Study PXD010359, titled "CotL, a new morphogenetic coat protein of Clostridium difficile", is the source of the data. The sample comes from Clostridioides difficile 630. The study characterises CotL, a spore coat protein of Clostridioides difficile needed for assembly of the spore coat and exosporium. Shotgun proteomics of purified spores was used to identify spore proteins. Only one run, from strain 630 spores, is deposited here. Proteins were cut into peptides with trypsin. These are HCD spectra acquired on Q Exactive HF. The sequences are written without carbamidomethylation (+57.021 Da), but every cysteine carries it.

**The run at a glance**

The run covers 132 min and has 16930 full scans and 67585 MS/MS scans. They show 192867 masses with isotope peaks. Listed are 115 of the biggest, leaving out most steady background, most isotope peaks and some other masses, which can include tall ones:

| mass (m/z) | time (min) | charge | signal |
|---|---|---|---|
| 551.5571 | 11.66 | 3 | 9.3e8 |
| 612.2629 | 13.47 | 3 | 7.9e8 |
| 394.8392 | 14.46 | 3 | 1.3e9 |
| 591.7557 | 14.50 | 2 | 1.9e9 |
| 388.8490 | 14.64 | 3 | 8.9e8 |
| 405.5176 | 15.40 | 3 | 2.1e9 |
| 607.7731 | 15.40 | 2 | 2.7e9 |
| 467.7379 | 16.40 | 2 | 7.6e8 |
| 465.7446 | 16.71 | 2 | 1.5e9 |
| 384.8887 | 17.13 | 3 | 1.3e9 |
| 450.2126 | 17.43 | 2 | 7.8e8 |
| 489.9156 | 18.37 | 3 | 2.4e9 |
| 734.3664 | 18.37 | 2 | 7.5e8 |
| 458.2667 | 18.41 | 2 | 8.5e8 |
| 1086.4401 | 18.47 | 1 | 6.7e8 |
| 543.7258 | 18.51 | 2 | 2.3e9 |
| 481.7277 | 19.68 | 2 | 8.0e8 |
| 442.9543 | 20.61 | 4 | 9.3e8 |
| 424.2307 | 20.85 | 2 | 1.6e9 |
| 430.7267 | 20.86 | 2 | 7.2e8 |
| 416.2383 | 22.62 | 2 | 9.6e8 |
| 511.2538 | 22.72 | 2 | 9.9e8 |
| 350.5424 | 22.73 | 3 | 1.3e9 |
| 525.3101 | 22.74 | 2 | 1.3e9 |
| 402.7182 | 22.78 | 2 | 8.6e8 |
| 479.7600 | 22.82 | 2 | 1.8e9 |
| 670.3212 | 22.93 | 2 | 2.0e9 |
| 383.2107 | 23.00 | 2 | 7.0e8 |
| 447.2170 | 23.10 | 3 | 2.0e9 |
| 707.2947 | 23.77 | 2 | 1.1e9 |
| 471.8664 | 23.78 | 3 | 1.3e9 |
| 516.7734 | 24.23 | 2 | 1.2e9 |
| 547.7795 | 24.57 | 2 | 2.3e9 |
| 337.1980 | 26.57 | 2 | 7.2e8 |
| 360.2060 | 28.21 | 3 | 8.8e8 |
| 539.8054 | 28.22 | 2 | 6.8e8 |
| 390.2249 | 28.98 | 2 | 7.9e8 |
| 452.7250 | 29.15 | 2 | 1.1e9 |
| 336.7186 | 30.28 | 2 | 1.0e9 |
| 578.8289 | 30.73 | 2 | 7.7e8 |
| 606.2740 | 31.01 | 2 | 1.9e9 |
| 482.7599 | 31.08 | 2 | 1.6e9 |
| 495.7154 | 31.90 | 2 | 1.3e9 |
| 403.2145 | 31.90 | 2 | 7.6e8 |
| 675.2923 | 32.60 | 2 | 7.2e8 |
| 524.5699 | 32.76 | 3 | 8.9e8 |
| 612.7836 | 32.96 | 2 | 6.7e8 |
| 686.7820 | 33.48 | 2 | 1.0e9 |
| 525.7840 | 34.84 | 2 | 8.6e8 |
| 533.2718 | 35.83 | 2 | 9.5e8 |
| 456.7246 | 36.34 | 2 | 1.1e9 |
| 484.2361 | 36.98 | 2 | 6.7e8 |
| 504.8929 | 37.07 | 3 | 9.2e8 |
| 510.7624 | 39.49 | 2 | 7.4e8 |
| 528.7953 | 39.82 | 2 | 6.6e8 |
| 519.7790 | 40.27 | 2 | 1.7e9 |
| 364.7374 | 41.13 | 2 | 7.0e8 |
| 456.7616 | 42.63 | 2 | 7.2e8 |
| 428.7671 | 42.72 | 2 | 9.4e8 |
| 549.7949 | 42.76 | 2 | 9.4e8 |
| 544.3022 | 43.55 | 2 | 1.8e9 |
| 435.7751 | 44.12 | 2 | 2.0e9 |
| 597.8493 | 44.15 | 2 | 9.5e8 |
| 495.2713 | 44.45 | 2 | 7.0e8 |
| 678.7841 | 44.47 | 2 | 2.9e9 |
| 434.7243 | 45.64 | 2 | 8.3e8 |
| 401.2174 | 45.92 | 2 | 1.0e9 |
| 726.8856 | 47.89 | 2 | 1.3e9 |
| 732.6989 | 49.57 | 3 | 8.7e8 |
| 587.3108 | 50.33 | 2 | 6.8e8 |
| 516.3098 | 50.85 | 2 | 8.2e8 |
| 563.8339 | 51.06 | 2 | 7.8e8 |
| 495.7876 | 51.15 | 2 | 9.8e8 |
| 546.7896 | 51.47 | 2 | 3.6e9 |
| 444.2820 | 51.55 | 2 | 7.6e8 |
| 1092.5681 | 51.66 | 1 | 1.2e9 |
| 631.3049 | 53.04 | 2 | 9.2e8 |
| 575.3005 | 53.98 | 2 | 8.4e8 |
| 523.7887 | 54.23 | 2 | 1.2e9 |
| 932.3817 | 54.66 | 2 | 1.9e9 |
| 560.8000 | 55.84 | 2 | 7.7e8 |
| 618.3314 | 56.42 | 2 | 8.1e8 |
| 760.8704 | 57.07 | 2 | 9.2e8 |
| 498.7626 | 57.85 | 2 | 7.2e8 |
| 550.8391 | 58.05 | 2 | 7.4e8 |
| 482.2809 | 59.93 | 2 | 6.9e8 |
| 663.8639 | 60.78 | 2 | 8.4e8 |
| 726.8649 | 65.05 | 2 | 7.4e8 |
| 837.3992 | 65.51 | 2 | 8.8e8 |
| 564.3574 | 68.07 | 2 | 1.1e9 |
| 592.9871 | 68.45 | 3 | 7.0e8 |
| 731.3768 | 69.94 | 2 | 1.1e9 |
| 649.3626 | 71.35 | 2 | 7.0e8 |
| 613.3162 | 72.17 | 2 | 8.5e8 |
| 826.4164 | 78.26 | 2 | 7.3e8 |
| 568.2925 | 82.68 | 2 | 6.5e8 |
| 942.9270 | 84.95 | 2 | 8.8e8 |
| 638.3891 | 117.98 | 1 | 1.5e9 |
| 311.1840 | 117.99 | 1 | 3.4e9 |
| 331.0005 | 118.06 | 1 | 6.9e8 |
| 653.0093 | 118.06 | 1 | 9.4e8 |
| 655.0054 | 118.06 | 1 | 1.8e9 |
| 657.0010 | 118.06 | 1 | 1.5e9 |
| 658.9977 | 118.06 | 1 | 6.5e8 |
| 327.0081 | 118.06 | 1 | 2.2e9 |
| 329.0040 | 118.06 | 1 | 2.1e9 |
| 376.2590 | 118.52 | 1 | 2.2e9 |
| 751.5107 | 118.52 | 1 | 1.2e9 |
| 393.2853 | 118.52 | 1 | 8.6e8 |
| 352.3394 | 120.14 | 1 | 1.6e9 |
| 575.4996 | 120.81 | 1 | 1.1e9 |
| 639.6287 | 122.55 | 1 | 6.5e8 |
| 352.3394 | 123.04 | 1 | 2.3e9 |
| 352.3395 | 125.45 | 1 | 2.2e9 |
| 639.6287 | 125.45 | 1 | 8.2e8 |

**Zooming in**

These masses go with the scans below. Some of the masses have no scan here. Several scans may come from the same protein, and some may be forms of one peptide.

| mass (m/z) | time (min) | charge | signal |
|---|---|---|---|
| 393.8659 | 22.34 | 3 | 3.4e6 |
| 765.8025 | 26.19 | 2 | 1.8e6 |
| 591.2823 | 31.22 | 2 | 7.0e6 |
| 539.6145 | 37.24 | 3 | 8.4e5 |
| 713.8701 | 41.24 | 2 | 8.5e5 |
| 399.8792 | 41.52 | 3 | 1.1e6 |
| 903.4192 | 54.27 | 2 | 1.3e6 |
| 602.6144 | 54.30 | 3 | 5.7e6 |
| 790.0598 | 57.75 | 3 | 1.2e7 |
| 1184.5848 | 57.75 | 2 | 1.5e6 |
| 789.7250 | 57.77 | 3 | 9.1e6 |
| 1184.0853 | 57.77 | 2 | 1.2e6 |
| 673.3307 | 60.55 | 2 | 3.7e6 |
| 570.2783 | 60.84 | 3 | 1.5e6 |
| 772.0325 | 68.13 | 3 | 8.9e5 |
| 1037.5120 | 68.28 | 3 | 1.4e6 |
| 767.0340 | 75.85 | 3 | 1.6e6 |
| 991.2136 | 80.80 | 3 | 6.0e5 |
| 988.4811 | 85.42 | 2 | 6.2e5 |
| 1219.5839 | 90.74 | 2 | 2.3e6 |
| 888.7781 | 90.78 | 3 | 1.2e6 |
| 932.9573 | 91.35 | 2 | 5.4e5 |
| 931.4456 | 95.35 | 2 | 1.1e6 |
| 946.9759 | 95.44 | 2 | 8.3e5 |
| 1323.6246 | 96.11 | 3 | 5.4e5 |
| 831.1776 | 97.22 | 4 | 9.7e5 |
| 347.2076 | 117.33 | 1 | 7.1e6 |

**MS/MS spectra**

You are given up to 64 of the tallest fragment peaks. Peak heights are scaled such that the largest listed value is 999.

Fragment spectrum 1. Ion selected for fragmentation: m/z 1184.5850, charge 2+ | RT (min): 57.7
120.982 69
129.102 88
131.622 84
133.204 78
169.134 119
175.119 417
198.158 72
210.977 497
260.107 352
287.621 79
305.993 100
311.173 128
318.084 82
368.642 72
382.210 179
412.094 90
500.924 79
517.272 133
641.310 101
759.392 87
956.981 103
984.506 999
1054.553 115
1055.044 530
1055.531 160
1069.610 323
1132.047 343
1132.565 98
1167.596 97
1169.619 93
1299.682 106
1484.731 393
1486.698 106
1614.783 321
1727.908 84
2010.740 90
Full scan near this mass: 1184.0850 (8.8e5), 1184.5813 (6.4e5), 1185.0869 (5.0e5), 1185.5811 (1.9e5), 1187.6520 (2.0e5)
Possible identities:
1) VCPVNAIEGEEGKPQEINLDR at M+1, probability 90%
Protein: Iron hydrogenase (hydA, Q180F8)
What each peak is: y(8) 984.506, y(1) 175.119, y(13) 1484.731, b(2) 260.107, int PVNA 382.210, y(4) 517.272, int PVN 311.173, y(19)^2 1054.553, b(6) 641.310, y(10) 1169.619, y(6) 759.392

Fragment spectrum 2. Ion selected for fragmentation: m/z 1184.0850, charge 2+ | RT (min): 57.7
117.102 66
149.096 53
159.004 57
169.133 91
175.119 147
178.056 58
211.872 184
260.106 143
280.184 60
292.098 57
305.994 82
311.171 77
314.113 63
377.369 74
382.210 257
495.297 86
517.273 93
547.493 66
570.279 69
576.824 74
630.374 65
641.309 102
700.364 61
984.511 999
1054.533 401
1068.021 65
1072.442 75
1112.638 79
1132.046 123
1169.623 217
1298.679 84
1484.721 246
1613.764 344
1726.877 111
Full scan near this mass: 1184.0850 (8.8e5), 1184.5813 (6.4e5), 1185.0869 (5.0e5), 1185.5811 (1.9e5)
Possible identities:
1) VCPVNAIEGEEGKPQEINLDR, probability 99%
Protein: Iron hydrogenase (hydA, Q180F8)
What each peak is: y(8) 984.511, y(19)^2 1054.533, y(14) 1613.764, int PVNA 382.210, y(13) 1484.721, y(10) 1169.623, y(1) 175.119, b(2) 260.106, y(15) 1726.877, b(6) 641.309, y(4) 517.273, y(11) 1298.679, int PVN 311.171, b(5) 570.279

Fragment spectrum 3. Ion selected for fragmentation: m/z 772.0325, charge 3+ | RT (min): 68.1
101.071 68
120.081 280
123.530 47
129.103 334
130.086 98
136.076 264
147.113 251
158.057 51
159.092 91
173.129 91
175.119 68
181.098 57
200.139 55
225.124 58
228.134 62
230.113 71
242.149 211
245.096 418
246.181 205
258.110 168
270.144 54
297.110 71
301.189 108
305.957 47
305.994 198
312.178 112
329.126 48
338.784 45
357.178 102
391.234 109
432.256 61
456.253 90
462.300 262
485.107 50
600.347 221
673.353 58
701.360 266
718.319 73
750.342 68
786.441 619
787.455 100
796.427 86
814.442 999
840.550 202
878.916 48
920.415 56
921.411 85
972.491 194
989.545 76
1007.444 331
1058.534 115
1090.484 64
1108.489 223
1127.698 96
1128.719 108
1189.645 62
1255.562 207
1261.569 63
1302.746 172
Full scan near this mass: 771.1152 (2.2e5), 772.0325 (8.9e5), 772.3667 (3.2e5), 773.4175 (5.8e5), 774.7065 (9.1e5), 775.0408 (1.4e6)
Possible identities:
1) RVTEGGTLPM(+15.99)FTSCCPAWVK at M+1, probability 99%
Protein: Iron hydrogenase (hydA, Q180F8)
What each peak is: b(8) 814.442, int PM(+15.99) 245.096, y(1)-H2O 129.103, y(8) 1007.444, F immonium 120.081, b(7) 701.360, y(1) 147.113, y(9) 1108.489, y(5) 600.347, y(10) 1255.562, y(2) 246.181, b(10) 1058.534, y(1)-NH3 130.086, W immonium 159.092, b(9)^2 456.253, b(8)-H2O 796.427, y(7) isotope 921.411, y(9)-H2O 1090.484, y(3) 432.256, y(7) 920.415, int CPA 329.126

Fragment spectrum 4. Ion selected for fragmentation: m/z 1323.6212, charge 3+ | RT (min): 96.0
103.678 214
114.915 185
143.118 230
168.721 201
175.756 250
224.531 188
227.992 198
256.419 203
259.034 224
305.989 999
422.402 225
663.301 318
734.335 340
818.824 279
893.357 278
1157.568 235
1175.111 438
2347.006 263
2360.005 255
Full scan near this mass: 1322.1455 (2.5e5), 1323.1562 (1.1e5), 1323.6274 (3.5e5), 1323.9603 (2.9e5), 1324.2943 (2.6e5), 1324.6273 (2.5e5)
Possible identities: not identified

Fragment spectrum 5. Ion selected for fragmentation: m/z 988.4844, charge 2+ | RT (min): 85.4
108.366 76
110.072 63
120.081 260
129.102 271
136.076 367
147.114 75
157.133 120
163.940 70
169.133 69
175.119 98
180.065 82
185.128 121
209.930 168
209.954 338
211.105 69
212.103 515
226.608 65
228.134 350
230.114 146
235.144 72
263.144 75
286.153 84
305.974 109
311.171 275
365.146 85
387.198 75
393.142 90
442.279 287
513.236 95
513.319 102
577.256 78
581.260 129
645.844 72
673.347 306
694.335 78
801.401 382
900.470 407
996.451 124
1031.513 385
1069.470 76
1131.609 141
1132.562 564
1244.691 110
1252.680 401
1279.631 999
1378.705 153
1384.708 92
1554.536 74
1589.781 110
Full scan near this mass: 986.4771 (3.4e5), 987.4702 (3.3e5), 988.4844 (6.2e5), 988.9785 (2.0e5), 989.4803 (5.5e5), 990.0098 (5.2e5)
Possible identities:
1) ALSDPNVFTMVQCAPAVR, probability 90%
Protein: Iron hydrogenase (hydA, Q180F8)
What each peak is: y(11) 1279.631, y(10) 1132.562, int PN 212.103, y(8) 900.470, y(9) 1031.513, y(7) 801.401, int VQ 228.134, y(6) 673.347, y(4) 442.279, int PNV 311.171, F immonium 120.081, y(12) 1378.705, b(6)-NH3 581.260, b(2) 185.128, a(2) 157.133, y(14) 1589.781, y(5) 513.319, y(1) 175.119

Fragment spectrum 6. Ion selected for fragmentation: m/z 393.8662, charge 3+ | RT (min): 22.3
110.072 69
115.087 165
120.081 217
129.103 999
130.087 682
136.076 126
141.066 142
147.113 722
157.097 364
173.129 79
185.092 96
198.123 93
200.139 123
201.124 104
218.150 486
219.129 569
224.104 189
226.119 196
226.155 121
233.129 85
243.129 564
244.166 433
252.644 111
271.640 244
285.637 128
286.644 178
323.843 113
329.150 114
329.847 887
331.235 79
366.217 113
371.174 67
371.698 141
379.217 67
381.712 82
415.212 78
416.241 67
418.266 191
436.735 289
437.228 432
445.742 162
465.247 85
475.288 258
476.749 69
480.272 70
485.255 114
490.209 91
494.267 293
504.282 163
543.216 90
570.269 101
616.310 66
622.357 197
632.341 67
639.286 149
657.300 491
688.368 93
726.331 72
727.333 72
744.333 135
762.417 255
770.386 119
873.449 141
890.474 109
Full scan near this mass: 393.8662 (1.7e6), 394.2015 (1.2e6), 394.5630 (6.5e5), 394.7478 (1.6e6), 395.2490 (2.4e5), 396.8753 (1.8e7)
Possible identities: none found

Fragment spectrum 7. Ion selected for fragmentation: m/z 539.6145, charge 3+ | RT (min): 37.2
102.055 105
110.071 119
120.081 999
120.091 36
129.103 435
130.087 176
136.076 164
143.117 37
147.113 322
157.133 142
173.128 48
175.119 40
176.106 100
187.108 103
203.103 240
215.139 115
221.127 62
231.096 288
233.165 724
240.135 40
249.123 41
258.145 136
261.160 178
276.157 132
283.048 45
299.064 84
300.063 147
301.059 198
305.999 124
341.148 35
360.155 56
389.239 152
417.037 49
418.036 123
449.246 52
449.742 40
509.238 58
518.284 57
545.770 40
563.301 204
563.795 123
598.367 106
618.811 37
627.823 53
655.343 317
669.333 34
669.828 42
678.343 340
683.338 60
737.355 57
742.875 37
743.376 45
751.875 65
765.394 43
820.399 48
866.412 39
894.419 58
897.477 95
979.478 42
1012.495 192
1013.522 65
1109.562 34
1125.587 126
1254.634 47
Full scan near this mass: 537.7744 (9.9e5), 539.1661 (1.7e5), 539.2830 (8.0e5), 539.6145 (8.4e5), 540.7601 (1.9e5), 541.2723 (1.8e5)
Possible identities:
1) IFTELDNKHELEK at M+1, probability 90%
What each peak is: F immonium 120.081, a(2) 233.165, y(1)-H2O 129.103, y(11)^2 678.343, y(1) 147.113, y(5) 655.343, int TE 231.096, int TE-CO 203.103, y(9)^2 563.301, y(8) 1012.495, b(2) 261.160, y(1)-NH3 130.087, y(3) 389.239, y(2)-H2O 258.145, y(2) 276.157, y(9) 1125.587, H immonium 110.071, E immonium 102.055, y(7) 897.477, y(12)^2 751.875, int FT-CO 221.127, int HELE 509.238, y(4) 518.284, y(10)^2 627.823, y(7)^2 449.246, y(10) 1254.634, y(12)-NH3^2 743.376, y(11)-NH3^2 669.828, int FT 249.123, y(12)-H2O^2 742.875, y(10)-H2O^2 618.811, y(11)-H2O^2 669.333

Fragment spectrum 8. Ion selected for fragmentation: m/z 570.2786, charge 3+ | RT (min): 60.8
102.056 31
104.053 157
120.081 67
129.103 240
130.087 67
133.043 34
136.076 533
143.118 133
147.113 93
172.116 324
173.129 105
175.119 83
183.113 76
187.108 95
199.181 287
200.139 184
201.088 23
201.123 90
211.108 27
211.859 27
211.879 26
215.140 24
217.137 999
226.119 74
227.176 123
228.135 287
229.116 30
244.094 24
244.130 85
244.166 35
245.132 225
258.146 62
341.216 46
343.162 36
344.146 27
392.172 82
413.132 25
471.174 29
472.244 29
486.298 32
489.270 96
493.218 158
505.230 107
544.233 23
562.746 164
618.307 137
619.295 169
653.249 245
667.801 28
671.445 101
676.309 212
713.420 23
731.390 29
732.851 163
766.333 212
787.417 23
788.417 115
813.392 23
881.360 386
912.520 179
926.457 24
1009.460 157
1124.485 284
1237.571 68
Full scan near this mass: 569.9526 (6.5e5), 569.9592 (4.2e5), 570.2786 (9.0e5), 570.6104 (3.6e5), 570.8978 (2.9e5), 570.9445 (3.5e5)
Possible identities:
1) MIINIDKDLCTGCR, probability 99%
Protein: Iron hydrogenase (hydA, Q180F8)
What each peak is: a(2) 217.137, y(7) 881.360, int II-CO 199.181, int IN 228.135, y(9) 1124.485, y(5) 653.249, b(2) 245.132, y(11)^2 676.309, y(6) 766.333, int IN-CO 200.139, y(10)^2 619.295, y(9)^2 562.746, y(12)^2 732.851, y(4) 493.218, y(8) 1009.460, M immonium 104.053, int II 227.176, y(8)^2 505.230, int ID-CO 201.123, int DK 244.130, y(1) 175.119, y(3) 392.172, y(10) 1237.571, int IIN 341.216, int NID 343.162, C(cam) immonium 133.043, int ID 229.116, b(8)^2 472.244, y(11)-NH3^2 667.801, b(8)-NH3 926.457

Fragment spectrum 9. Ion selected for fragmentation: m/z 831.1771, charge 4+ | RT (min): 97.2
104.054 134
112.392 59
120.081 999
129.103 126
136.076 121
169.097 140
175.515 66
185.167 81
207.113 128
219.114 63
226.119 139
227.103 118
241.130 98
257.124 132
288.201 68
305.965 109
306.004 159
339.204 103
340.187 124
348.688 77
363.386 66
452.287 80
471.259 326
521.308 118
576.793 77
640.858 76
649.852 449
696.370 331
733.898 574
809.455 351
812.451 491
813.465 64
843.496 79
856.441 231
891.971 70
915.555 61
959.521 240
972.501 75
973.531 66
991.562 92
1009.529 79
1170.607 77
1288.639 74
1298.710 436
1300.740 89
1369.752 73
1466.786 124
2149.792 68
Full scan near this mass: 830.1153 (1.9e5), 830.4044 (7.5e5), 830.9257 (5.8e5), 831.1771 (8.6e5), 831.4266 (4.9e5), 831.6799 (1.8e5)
Possible identities: unknown

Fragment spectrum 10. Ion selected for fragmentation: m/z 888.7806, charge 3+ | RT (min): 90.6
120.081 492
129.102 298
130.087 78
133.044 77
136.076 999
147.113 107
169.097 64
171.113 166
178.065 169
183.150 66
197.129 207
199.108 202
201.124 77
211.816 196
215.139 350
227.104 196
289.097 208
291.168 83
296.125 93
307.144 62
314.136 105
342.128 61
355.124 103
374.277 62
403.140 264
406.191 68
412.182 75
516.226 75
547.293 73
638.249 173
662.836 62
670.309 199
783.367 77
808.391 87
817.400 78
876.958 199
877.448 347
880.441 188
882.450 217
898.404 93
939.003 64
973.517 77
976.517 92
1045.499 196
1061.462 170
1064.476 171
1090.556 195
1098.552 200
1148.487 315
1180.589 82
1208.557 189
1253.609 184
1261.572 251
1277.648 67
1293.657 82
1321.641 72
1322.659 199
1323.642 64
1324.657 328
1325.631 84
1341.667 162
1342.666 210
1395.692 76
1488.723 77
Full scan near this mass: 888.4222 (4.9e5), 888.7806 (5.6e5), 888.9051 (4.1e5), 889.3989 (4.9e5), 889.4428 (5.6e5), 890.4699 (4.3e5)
Possible identities:
1) EIPESINEPIFAAYNVCDIDKVK, probability 90%
Protein: Iron hydrogenase (hydA, Q180F8)
What each peak is: Y immonium 136.076, F immonium 120.081, a(2) 215.139, y(7) 877.448, y(11) 1324.657, y(1)-H2O 129.102, y(19)^2 1098.552, y(15)^2 876.958, b(12)-H2O 1322.659, int PESINE 670.309, y(9) 1090.556, y(10) 1253.609, y(1) 147.113, int PES 314.136, int PES-H2O 296.125, y(8) 976.517, y(1)-NH3 130.087, C(cam) immonium 133.044, y(12) 1395.692, b(12)-NH3 1323.642, y(11)^2 662.836, y(3) 374.277

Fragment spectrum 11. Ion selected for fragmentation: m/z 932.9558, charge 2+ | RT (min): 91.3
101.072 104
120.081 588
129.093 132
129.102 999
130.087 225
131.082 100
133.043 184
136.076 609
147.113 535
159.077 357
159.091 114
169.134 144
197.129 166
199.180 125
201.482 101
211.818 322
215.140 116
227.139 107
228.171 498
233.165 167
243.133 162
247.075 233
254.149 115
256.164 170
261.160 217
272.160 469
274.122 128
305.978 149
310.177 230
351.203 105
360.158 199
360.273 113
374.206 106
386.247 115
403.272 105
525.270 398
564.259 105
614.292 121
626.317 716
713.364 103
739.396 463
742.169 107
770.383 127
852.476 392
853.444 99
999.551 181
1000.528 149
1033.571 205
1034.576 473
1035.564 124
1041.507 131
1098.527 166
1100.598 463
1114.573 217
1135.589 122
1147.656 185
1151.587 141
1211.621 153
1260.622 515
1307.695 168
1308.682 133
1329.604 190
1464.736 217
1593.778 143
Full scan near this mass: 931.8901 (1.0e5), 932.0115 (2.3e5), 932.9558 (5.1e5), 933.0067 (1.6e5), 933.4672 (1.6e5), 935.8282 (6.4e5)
Possible identities:
1) SAIEGFCTFLITSQYK, probability 90%
Protein: Transcriptional regulator, GntR family (CD630_28140, Q183Q3)
What each peak is: y(1)-H2O 129.102, y(5) 626.317, Y immonium 136.076, F immonium 120.081, y(1) 147.113, y(10) 1260.622, b(3) 272.160, y(6) 739.396, y(9) 1100.598, y(4) 525.270, y(7) 852.476, b(2) 159.077, y(2) 310.177, y(1)-NH3 130.087, int FL 261.160, y(12) 1464.736, C(cam) immonium 133.043, y(8) 999.551, int FL-CO 233.165, int IT-H2O 197.129, int IE 243.133, y(13) 1593.778, int IT 215.140, b(3)-H2O 254.149, Q immonium 101.072, a(2) 131.082

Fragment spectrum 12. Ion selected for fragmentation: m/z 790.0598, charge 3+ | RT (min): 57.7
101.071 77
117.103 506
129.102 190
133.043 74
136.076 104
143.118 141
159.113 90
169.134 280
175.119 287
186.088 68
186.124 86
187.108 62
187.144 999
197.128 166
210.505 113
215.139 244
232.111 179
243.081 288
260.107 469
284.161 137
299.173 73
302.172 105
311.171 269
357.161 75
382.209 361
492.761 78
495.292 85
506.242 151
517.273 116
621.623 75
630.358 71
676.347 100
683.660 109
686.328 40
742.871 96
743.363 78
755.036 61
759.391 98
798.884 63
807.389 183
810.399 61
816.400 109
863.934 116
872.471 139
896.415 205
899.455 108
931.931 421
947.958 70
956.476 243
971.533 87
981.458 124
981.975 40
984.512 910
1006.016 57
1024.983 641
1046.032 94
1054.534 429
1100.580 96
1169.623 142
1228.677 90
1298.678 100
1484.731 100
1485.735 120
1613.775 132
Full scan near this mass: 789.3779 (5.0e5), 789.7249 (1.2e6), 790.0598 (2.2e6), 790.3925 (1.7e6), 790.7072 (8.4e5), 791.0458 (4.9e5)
Possible identities:
1) VCPVNAIEGEEGKPQEINLDR at M+1, probability 99%
Protein: Iron hydrogenase (hydA, Q180F8)
What each peak is: y(8) 984.512, b(2) 260.107, y(19)^2 1054.534, int PVNA 382.209, y(1) 175.119, int PVN 311.171, y(17)^2 956.476, y(14)^2 807.389, a(2) 232.111, y(10) 1169.623, y(14) 1613.775, y(13) isotope 1485.735, y(15)^2 863.934, y(4) 517.273, y(16)^2 899.455, y(13) 1484.731, y(11) 1298.678, y(13)^2 742.871, y(19)-NH3^2 1046.032, int PVNAI 495.292, y(8)^2 492.761, Q immonium 101.071, b(3) 357.161, C(cam) immonium 133.043, int NAI 299.173, y(5) 630.358, y(17)-NH3^2 947.958, y(14)-NH3^2 798.884, y(18)^2 1006.016

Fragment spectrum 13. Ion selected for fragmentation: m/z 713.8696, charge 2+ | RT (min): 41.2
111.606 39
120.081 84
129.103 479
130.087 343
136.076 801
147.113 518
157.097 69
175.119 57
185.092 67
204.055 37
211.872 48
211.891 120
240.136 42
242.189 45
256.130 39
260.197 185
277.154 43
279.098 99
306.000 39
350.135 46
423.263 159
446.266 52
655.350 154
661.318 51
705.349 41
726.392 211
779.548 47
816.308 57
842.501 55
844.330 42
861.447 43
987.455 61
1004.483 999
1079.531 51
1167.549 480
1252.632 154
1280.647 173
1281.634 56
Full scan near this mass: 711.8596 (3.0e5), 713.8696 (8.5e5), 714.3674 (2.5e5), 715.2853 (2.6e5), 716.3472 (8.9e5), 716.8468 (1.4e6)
Possible identities:
1) RLQEQAYDYLK, probability 95%
Protein: Transcriptional regulator, GntR family (CD630_28140, Q183Q3)
What each peak is: b(8) 1004.483, Y immonium 136.076, y(1) 147.113, b(9) 1167.549, y(1)-H2O 129.103, y(1)-NH3 130.087, b(6) 726.392, y(2) 260.197, b(10) 1280.647, y(3) 423.263, y(10)-H2O 1252.632, b(5) 655.350, int YD 279.098, b(8)-NH3 987.455, int AYD 350.135, y(2)-H2O 242.189, int YL 277.154, precursor-NH3^2 705.349

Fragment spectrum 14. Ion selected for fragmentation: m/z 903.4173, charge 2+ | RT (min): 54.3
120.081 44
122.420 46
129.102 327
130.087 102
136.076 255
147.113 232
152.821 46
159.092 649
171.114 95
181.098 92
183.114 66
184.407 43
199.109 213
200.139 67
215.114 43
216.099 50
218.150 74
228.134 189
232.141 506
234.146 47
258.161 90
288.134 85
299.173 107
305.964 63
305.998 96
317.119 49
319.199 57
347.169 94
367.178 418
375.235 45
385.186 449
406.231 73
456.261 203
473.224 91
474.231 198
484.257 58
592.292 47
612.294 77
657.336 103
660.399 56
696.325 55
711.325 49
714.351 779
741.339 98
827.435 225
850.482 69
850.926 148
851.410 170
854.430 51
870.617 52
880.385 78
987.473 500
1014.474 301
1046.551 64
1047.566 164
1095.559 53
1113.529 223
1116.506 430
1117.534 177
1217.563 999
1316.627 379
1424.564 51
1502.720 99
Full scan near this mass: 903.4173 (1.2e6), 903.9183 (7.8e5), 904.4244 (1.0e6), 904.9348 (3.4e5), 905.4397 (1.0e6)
Possible identities:
1) LNTNSYVCIENTYSK, probability 90%
Protein: Sugar isomerase / endonuclease (CD630_05560, Q189A2)
What each peak is: y(1)-H2O 129.102, y(8) 1014.474, Y immonium 136.076, y(1) 147.113, y(9) 1113.529, b(2) 228.134, y(1)-NH3 130.087, y(6) 741.339, y(5) 612.294, a(2) 200.139, y(7) 854.430, y(2) 234.146

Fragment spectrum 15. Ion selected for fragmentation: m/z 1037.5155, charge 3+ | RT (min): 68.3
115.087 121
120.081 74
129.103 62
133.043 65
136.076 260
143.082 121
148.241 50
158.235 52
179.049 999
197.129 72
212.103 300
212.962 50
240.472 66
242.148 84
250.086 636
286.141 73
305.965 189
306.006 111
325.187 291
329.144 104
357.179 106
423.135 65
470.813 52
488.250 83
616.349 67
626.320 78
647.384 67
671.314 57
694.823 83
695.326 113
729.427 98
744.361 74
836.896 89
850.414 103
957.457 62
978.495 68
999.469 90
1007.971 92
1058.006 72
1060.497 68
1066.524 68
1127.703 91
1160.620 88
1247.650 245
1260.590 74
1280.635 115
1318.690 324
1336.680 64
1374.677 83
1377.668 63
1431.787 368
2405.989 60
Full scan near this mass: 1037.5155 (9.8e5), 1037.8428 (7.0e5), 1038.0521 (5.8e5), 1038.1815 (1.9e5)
Possible identities: unknown

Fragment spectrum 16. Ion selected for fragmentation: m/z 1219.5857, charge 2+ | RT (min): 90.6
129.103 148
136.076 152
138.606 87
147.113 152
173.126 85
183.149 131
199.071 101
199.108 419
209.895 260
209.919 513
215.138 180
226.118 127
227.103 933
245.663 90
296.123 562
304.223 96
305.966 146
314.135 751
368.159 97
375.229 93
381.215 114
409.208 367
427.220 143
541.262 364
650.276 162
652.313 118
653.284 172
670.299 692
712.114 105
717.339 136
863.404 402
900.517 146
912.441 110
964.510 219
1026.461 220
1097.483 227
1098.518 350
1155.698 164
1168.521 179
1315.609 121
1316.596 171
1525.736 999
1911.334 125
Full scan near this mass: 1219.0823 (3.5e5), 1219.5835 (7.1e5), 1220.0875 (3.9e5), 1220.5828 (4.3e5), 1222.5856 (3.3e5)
Possible identities:
1) EIPESINEPIFAAYNVCDIDK at M+1, probability 85%
Protein: Iron hydrogenase (hydA, Q180F8)
What each peak is: y(13) 1525.736, int PES 314.135, int PES-H2O 296.123, y(7) 863.404, int PESIN 541.262, y(9) 1097.483, y(8) 1026.461, a(2) 215.138, y(10) 1168.521, y(5) 650.276, Y immonium 136.076, y(1) 147.113, y(1)-H2O 129.103, int IPES 427.220, y(11) 1315.609, b(8) 912.441, y(3) 375.229

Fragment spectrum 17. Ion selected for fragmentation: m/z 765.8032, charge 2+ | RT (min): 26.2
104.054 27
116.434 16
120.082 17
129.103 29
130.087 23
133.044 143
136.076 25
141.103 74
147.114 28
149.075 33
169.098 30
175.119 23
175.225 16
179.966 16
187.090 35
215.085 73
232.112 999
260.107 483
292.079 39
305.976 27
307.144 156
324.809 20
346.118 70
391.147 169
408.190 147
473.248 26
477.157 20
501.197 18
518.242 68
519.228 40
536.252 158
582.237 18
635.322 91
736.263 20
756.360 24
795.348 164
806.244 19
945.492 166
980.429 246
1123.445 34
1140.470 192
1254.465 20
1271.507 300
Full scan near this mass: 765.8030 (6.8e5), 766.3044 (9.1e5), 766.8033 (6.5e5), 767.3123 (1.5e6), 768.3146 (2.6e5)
Possible identities:
1) CVMCGQCVQTCK, probability 99%
Protein: Iron hydrogenase (hydA, Q180F8)
What each peak is: a(2) 232.112, b(2) 260.107, y(10) 1271.507, y(8) 980.429, y(9) 1140.470, b(3) 391.147, y(6) 795.348, y(4) 536.252, y(2) 307.144, y(3) 408.190, a(1) 133.044, y(5) 635.322, int CGQ 346.118, y(4)-H2O 518.242, y(4)-NH3 519.228, int MC 292.079, y(9)-NH3 1123.445, y(1)-H2O 129.103, y(1) 147.114, M immonium 104.054, y(1)-NH3 130.087, int MCGQ 477.157, b(6) 736.263, y(10)-NH3 1254.465

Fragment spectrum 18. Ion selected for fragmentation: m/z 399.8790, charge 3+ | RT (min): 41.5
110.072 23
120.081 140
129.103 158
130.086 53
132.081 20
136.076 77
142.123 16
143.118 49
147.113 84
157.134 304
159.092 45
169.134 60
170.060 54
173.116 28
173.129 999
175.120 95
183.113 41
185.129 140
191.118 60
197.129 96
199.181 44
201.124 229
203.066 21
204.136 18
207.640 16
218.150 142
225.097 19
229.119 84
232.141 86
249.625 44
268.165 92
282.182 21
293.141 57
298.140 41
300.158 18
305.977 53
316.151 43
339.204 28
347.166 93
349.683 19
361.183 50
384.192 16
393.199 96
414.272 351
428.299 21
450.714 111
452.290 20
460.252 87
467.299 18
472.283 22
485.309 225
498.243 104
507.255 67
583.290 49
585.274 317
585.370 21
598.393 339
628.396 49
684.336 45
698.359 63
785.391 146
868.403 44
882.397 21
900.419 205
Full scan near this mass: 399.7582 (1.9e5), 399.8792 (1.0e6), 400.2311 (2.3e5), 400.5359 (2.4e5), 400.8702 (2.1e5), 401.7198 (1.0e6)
Possible identities:
1) LALDSLSHEGR, probability 99%
Protein: Transcriptional regulator, GntR family (CD630_28140, Q183Q3)
What each peak is: y(5) 585.274, a(2) 157.134, y(8) 900.419, y(7) 785.391, b(2) 185.129, y(8)^2 450.714, y(4) 498.243, y(7)^2 393.199, y(1) 175.120, y(2) 232.141, y(9)^2 507.255, y(6) 698.359, y(5)^2 293.141, y(3) 361.183, y(4)^2 249.625, int LDS 316.151, int LDS-H2O 298.140, H immonium 110.072, y(6)^2 349.683, int ALD 300.158, y(7)-H2O^2 384.192

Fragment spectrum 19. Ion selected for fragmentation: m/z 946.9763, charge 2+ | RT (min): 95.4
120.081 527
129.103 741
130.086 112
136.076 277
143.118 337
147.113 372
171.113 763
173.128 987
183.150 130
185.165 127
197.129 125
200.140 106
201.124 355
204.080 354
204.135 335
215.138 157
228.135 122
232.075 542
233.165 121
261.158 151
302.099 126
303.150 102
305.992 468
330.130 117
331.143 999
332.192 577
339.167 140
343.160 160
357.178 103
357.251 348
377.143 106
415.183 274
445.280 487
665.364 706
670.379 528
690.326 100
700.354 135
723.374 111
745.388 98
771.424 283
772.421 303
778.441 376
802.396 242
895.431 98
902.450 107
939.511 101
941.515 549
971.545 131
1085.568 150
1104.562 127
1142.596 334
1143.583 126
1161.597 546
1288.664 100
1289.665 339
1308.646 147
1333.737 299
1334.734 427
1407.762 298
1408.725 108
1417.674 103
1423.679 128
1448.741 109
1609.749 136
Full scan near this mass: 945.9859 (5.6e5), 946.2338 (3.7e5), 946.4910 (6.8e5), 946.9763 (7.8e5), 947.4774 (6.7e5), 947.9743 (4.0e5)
Possible identities:
1) VALGEDFGYYLGYLGAGK, probability 99%
Protein: Iron hydrogenase (hydA, Q180F8)
What each peak is: b(2) 171.113, y(1)-H2O 129.103, y(7) 665.364, y(4) 332.192, y(9) 941.515, y(11) 1161.597, F immonium 120.081, y(5) 445.280, y(8) 778.441, y(1) 147.113, a(2) 143.118, y(2) 204.135, Y immonium 136.076, int LGED 415.183, y(12) 1308.646, y(15) 1609.749, y(13) 1423.679, y(10) 1104.562, int GED 302.099, y(1)-NH3 130.086

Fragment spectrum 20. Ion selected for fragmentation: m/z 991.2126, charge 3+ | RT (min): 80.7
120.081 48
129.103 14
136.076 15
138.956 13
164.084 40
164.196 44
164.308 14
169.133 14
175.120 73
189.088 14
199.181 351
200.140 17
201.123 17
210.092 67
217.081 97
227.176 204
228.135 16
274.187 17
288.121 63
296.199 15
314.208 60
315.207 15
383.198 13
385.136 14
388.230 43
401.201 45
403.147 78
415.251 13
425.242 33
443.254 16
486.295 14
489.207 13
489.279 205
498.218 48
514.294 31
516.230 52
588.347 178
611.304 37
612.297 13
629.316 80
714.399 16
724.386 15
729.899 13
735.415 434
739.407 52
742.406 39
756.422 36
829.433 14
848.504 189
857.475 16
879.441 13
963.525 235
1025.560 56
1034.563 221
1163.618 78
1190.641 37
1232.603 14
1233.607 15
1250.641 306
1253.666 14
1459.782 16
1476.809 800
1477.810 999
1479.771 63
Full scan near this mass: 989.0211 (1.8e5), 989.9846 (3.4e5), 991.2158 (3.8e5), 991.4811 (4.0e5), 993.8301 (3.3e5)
Possible identities: none found

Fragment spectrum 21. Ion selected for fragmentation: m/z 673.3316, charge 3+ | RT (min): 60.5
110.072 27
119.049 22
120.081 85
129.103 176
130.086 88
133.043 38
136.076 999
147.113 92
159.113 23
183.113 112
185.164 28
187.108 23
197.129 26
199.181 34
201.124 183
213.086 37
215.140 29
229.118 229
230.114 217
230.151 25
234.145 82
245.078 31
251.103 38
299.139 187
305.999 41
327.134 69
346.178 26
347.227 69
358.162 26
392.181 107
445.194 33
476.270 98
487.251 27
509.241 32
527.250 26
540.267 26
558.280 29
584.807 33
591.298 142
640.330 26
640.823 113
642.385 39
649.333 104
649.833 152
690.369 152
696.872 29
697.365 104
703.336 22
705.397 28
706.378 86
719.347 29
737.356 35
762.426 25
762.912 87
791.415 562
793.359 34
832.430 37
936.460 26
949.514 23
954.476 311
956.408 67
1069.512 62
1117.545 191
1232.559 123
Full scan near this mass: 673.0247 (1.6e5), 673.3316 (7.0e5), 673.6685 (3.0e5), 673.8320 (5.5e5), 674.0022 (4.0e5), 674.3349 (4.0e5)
Possible identities: unassigned

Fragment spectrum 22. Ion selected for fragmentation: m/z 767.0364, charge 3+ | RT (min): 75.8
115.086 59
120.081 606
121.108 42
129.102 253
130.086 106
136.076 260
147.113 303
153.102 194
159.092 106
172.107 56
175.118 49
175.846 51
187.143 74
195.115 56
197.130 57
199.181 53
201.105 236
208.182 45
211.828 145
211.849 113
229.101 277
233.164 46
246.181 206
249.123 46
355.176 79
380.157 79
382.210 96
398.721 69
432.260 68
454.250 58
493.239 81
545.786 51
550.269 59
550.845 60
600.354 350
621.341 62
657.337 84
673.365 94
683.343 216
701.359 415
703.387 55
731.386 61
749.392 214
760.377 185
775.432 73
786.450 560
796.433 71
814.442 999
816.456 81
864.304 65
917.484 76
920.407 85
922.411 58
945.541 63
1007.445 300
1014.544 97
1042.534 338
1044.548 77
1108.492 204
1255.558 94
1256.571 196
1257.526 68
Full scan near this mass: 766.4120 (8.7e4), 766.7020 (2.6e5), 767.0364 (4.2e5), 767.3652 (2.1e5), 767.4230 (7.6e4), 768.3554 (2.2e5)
Possible identities:
1) RVTEGGTLPMFTSCCPAWVK at M+2, probability 99%
Protein: Iron hydrogenase (hydA, Q180F8)
What each peak is: b(8) 814.442, b(2)-NH3^2 120.081, a(8) 786.450, b(7) 701.359, y(5) 600.354, b(10) 1042.534, y(1) 147.113, y(8) 1007.445, int PM 229.101, y(1)-H2O 129.102, int PM-CO 201.105, b(7)-H2O 683.343, y(2) 246.181, y(9) 1108.492, y(10) isotope 1256.571, y(6) 760.377, W immonium 159.092, y(1)-NH3 130.086, a(10) 1014.544, y(10) 1255.558, a(7) 673.365, y(7) 920.407, int PAW 355.176, b(8)-H2O 796.433, b(8)-H2O^2 398.721, y(3) 432.260, int FT 249.123

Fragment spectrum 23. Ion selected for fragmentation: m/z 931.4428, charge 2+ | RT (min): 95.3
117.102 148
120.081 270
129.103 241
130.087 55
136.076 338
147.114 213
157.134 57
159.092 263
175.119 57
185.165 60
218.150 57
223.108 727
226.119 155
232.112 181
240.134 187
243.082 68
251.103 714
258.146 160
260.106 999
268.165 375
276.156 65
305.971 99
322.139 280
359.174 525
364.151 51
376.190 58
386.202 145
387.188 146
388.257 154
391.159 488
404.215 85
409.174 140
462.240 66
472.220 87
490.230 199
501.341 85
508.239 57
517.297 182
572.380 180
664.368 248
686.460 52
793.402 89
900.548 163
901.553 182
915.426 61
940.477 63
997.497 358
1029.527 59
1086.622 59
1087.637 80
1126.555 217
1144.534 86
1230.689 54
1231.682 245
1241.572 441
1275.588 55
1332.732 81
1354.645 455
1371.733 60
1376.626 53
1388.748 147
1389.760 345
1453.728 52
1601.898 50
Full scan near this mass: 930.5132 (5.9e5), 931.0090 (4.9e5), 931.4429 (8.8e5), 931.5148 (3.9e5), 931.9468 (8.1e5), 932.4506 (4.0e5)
Possible identities:
1) SYASVIDEGFEFLQEK, probability 99%
Protein: Iron hydrogenase (hydA, Q180F8)
What each peak is: a(2) 223.108, b(2) 251.103, b(4)-H2O 391.159, y(11) 1354.645, y(10) 1241.572, y(8) 997.497, Y immonium 136.076, b(3) 322.139, F immonium 120.081, y(5) 664.368, y(1)-H2O 129.103, y(9) 1126.555, y(1) 147.114, b(5)-H2O 490.230, y(4) 517.297, y(2)-H2O 258.146, y(3)-NH3 387.188, y(3)-H2O 386.202, b(4) 409.174, y(6) 793.402, y(3) 404.215, y(2) 276.156, y(7) 940.477, b(5) 508.239, y(1)-NH3 130.087, y(12) 1453.728
Another precursor seems to contribute: VCVLGTGSWGSALALGLAK [z=2] - y(2) 218.150, b(2) 260.106, b(3) 359.174, y(4) 388.257, y(5) 501.341, y(6) 572.380, y(10) 900.548, y(13) 1230.689, y(15) 1388.748

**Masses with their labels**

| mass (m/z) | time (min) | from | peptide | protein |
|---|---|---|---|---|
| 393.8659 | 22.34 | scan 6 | no label | - |
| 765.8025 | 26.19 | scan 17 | CVMCGQCVQTCK | hydA |
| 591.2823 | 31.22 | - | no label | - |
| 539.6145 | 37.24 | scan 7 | IFTELDNKHELEK at M+1 | - |
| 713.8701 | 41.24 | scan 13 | RLQEQAYDYLK | Transcriptional regulator, GntR family (Q183Q3) |
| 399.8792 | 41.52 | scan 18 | LALDSLSHEGR | Transcriptional regulator, GntR family (Q183Q3) |
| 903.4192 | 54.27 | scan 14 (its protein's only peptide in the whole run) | LNTNSYVCIENTYSK | Sugar isomerase / endonuclease (Q189A2) (rests on one peptide) |
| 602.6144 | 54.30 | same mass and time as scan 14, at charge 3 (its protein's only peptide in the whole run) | LNTNSYVCIENTYSK | Sugar isomerase / endonuclease (Q189A2) (rests on one peptide) |
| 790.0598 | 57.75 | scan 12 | VCPVNAIEGEEGKPQEINLDR at M+1 | hydA |
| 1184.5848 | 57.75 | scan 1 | VCPVNAIEGEEGKPQEINLDR at M+1 | hydA |
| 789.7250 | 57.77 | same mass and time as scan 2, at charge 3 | VCPVNAIEGEEGKPQEINLDR | hydA |
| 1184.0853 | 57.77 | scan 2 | VCPVNAIEGEEGKPQEINLDR | hydA |
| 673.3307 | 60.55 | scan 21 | no label | - |
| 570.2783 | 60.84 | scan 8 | MIINIDKDLCTGCR | hydA |
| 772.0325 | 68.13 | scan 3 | RVTEGGTLPM(+15.99)FTSCCPAWVK at M+1 | hydA |
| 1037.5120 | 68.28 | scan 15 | no label | - |
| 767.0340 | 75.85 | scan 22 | RVTEGGTLPMFTSCCPAWVK at M+2 | hydA |
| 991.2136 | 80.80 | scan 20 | no label | - |
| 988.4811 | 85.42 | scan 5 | ALSDPNVFTMVQCAPAVR | hydA |
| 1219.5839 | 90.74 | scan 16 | EIPESINEPIFAAYNVCDIDK at M+1 | hydA |
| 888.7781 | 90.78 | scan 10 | EIPESINEPIFAAYNVCDIDKVK | hydA |
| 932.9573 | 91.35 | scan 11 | SAIEGFCTFLITSQYK | Transcriptional regulator, GntR family (Q183Q3) |
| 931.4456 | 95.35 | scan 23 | SYASVIDEGFEFLQEK | hydA |
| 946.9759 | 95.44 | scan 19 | VALGEDFGYYLGYLGAGK | hydA |
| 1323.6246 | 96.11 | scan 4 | no label | - |
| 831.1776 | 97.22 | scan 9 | no label | - |
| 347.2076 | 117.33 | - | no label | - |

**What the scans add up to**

- Scans 1, 2, 3, 5, 8, 10, 12, 16, 17, 19, 22 and 23: 9 peptides of Iron hydrogenase (hydA, Q180F8). These scans cover residues 4-17, 22-70, 75-97, 99-134 and 168-187 of its 461 residues.
- Scans 11, 13 and 18: 3 peptides of Transcriptional regulator, GntR family (CD630_28140, Q183Q3). These scans cover residues 6-16, 85-100 and 165-175 of its 223 residues.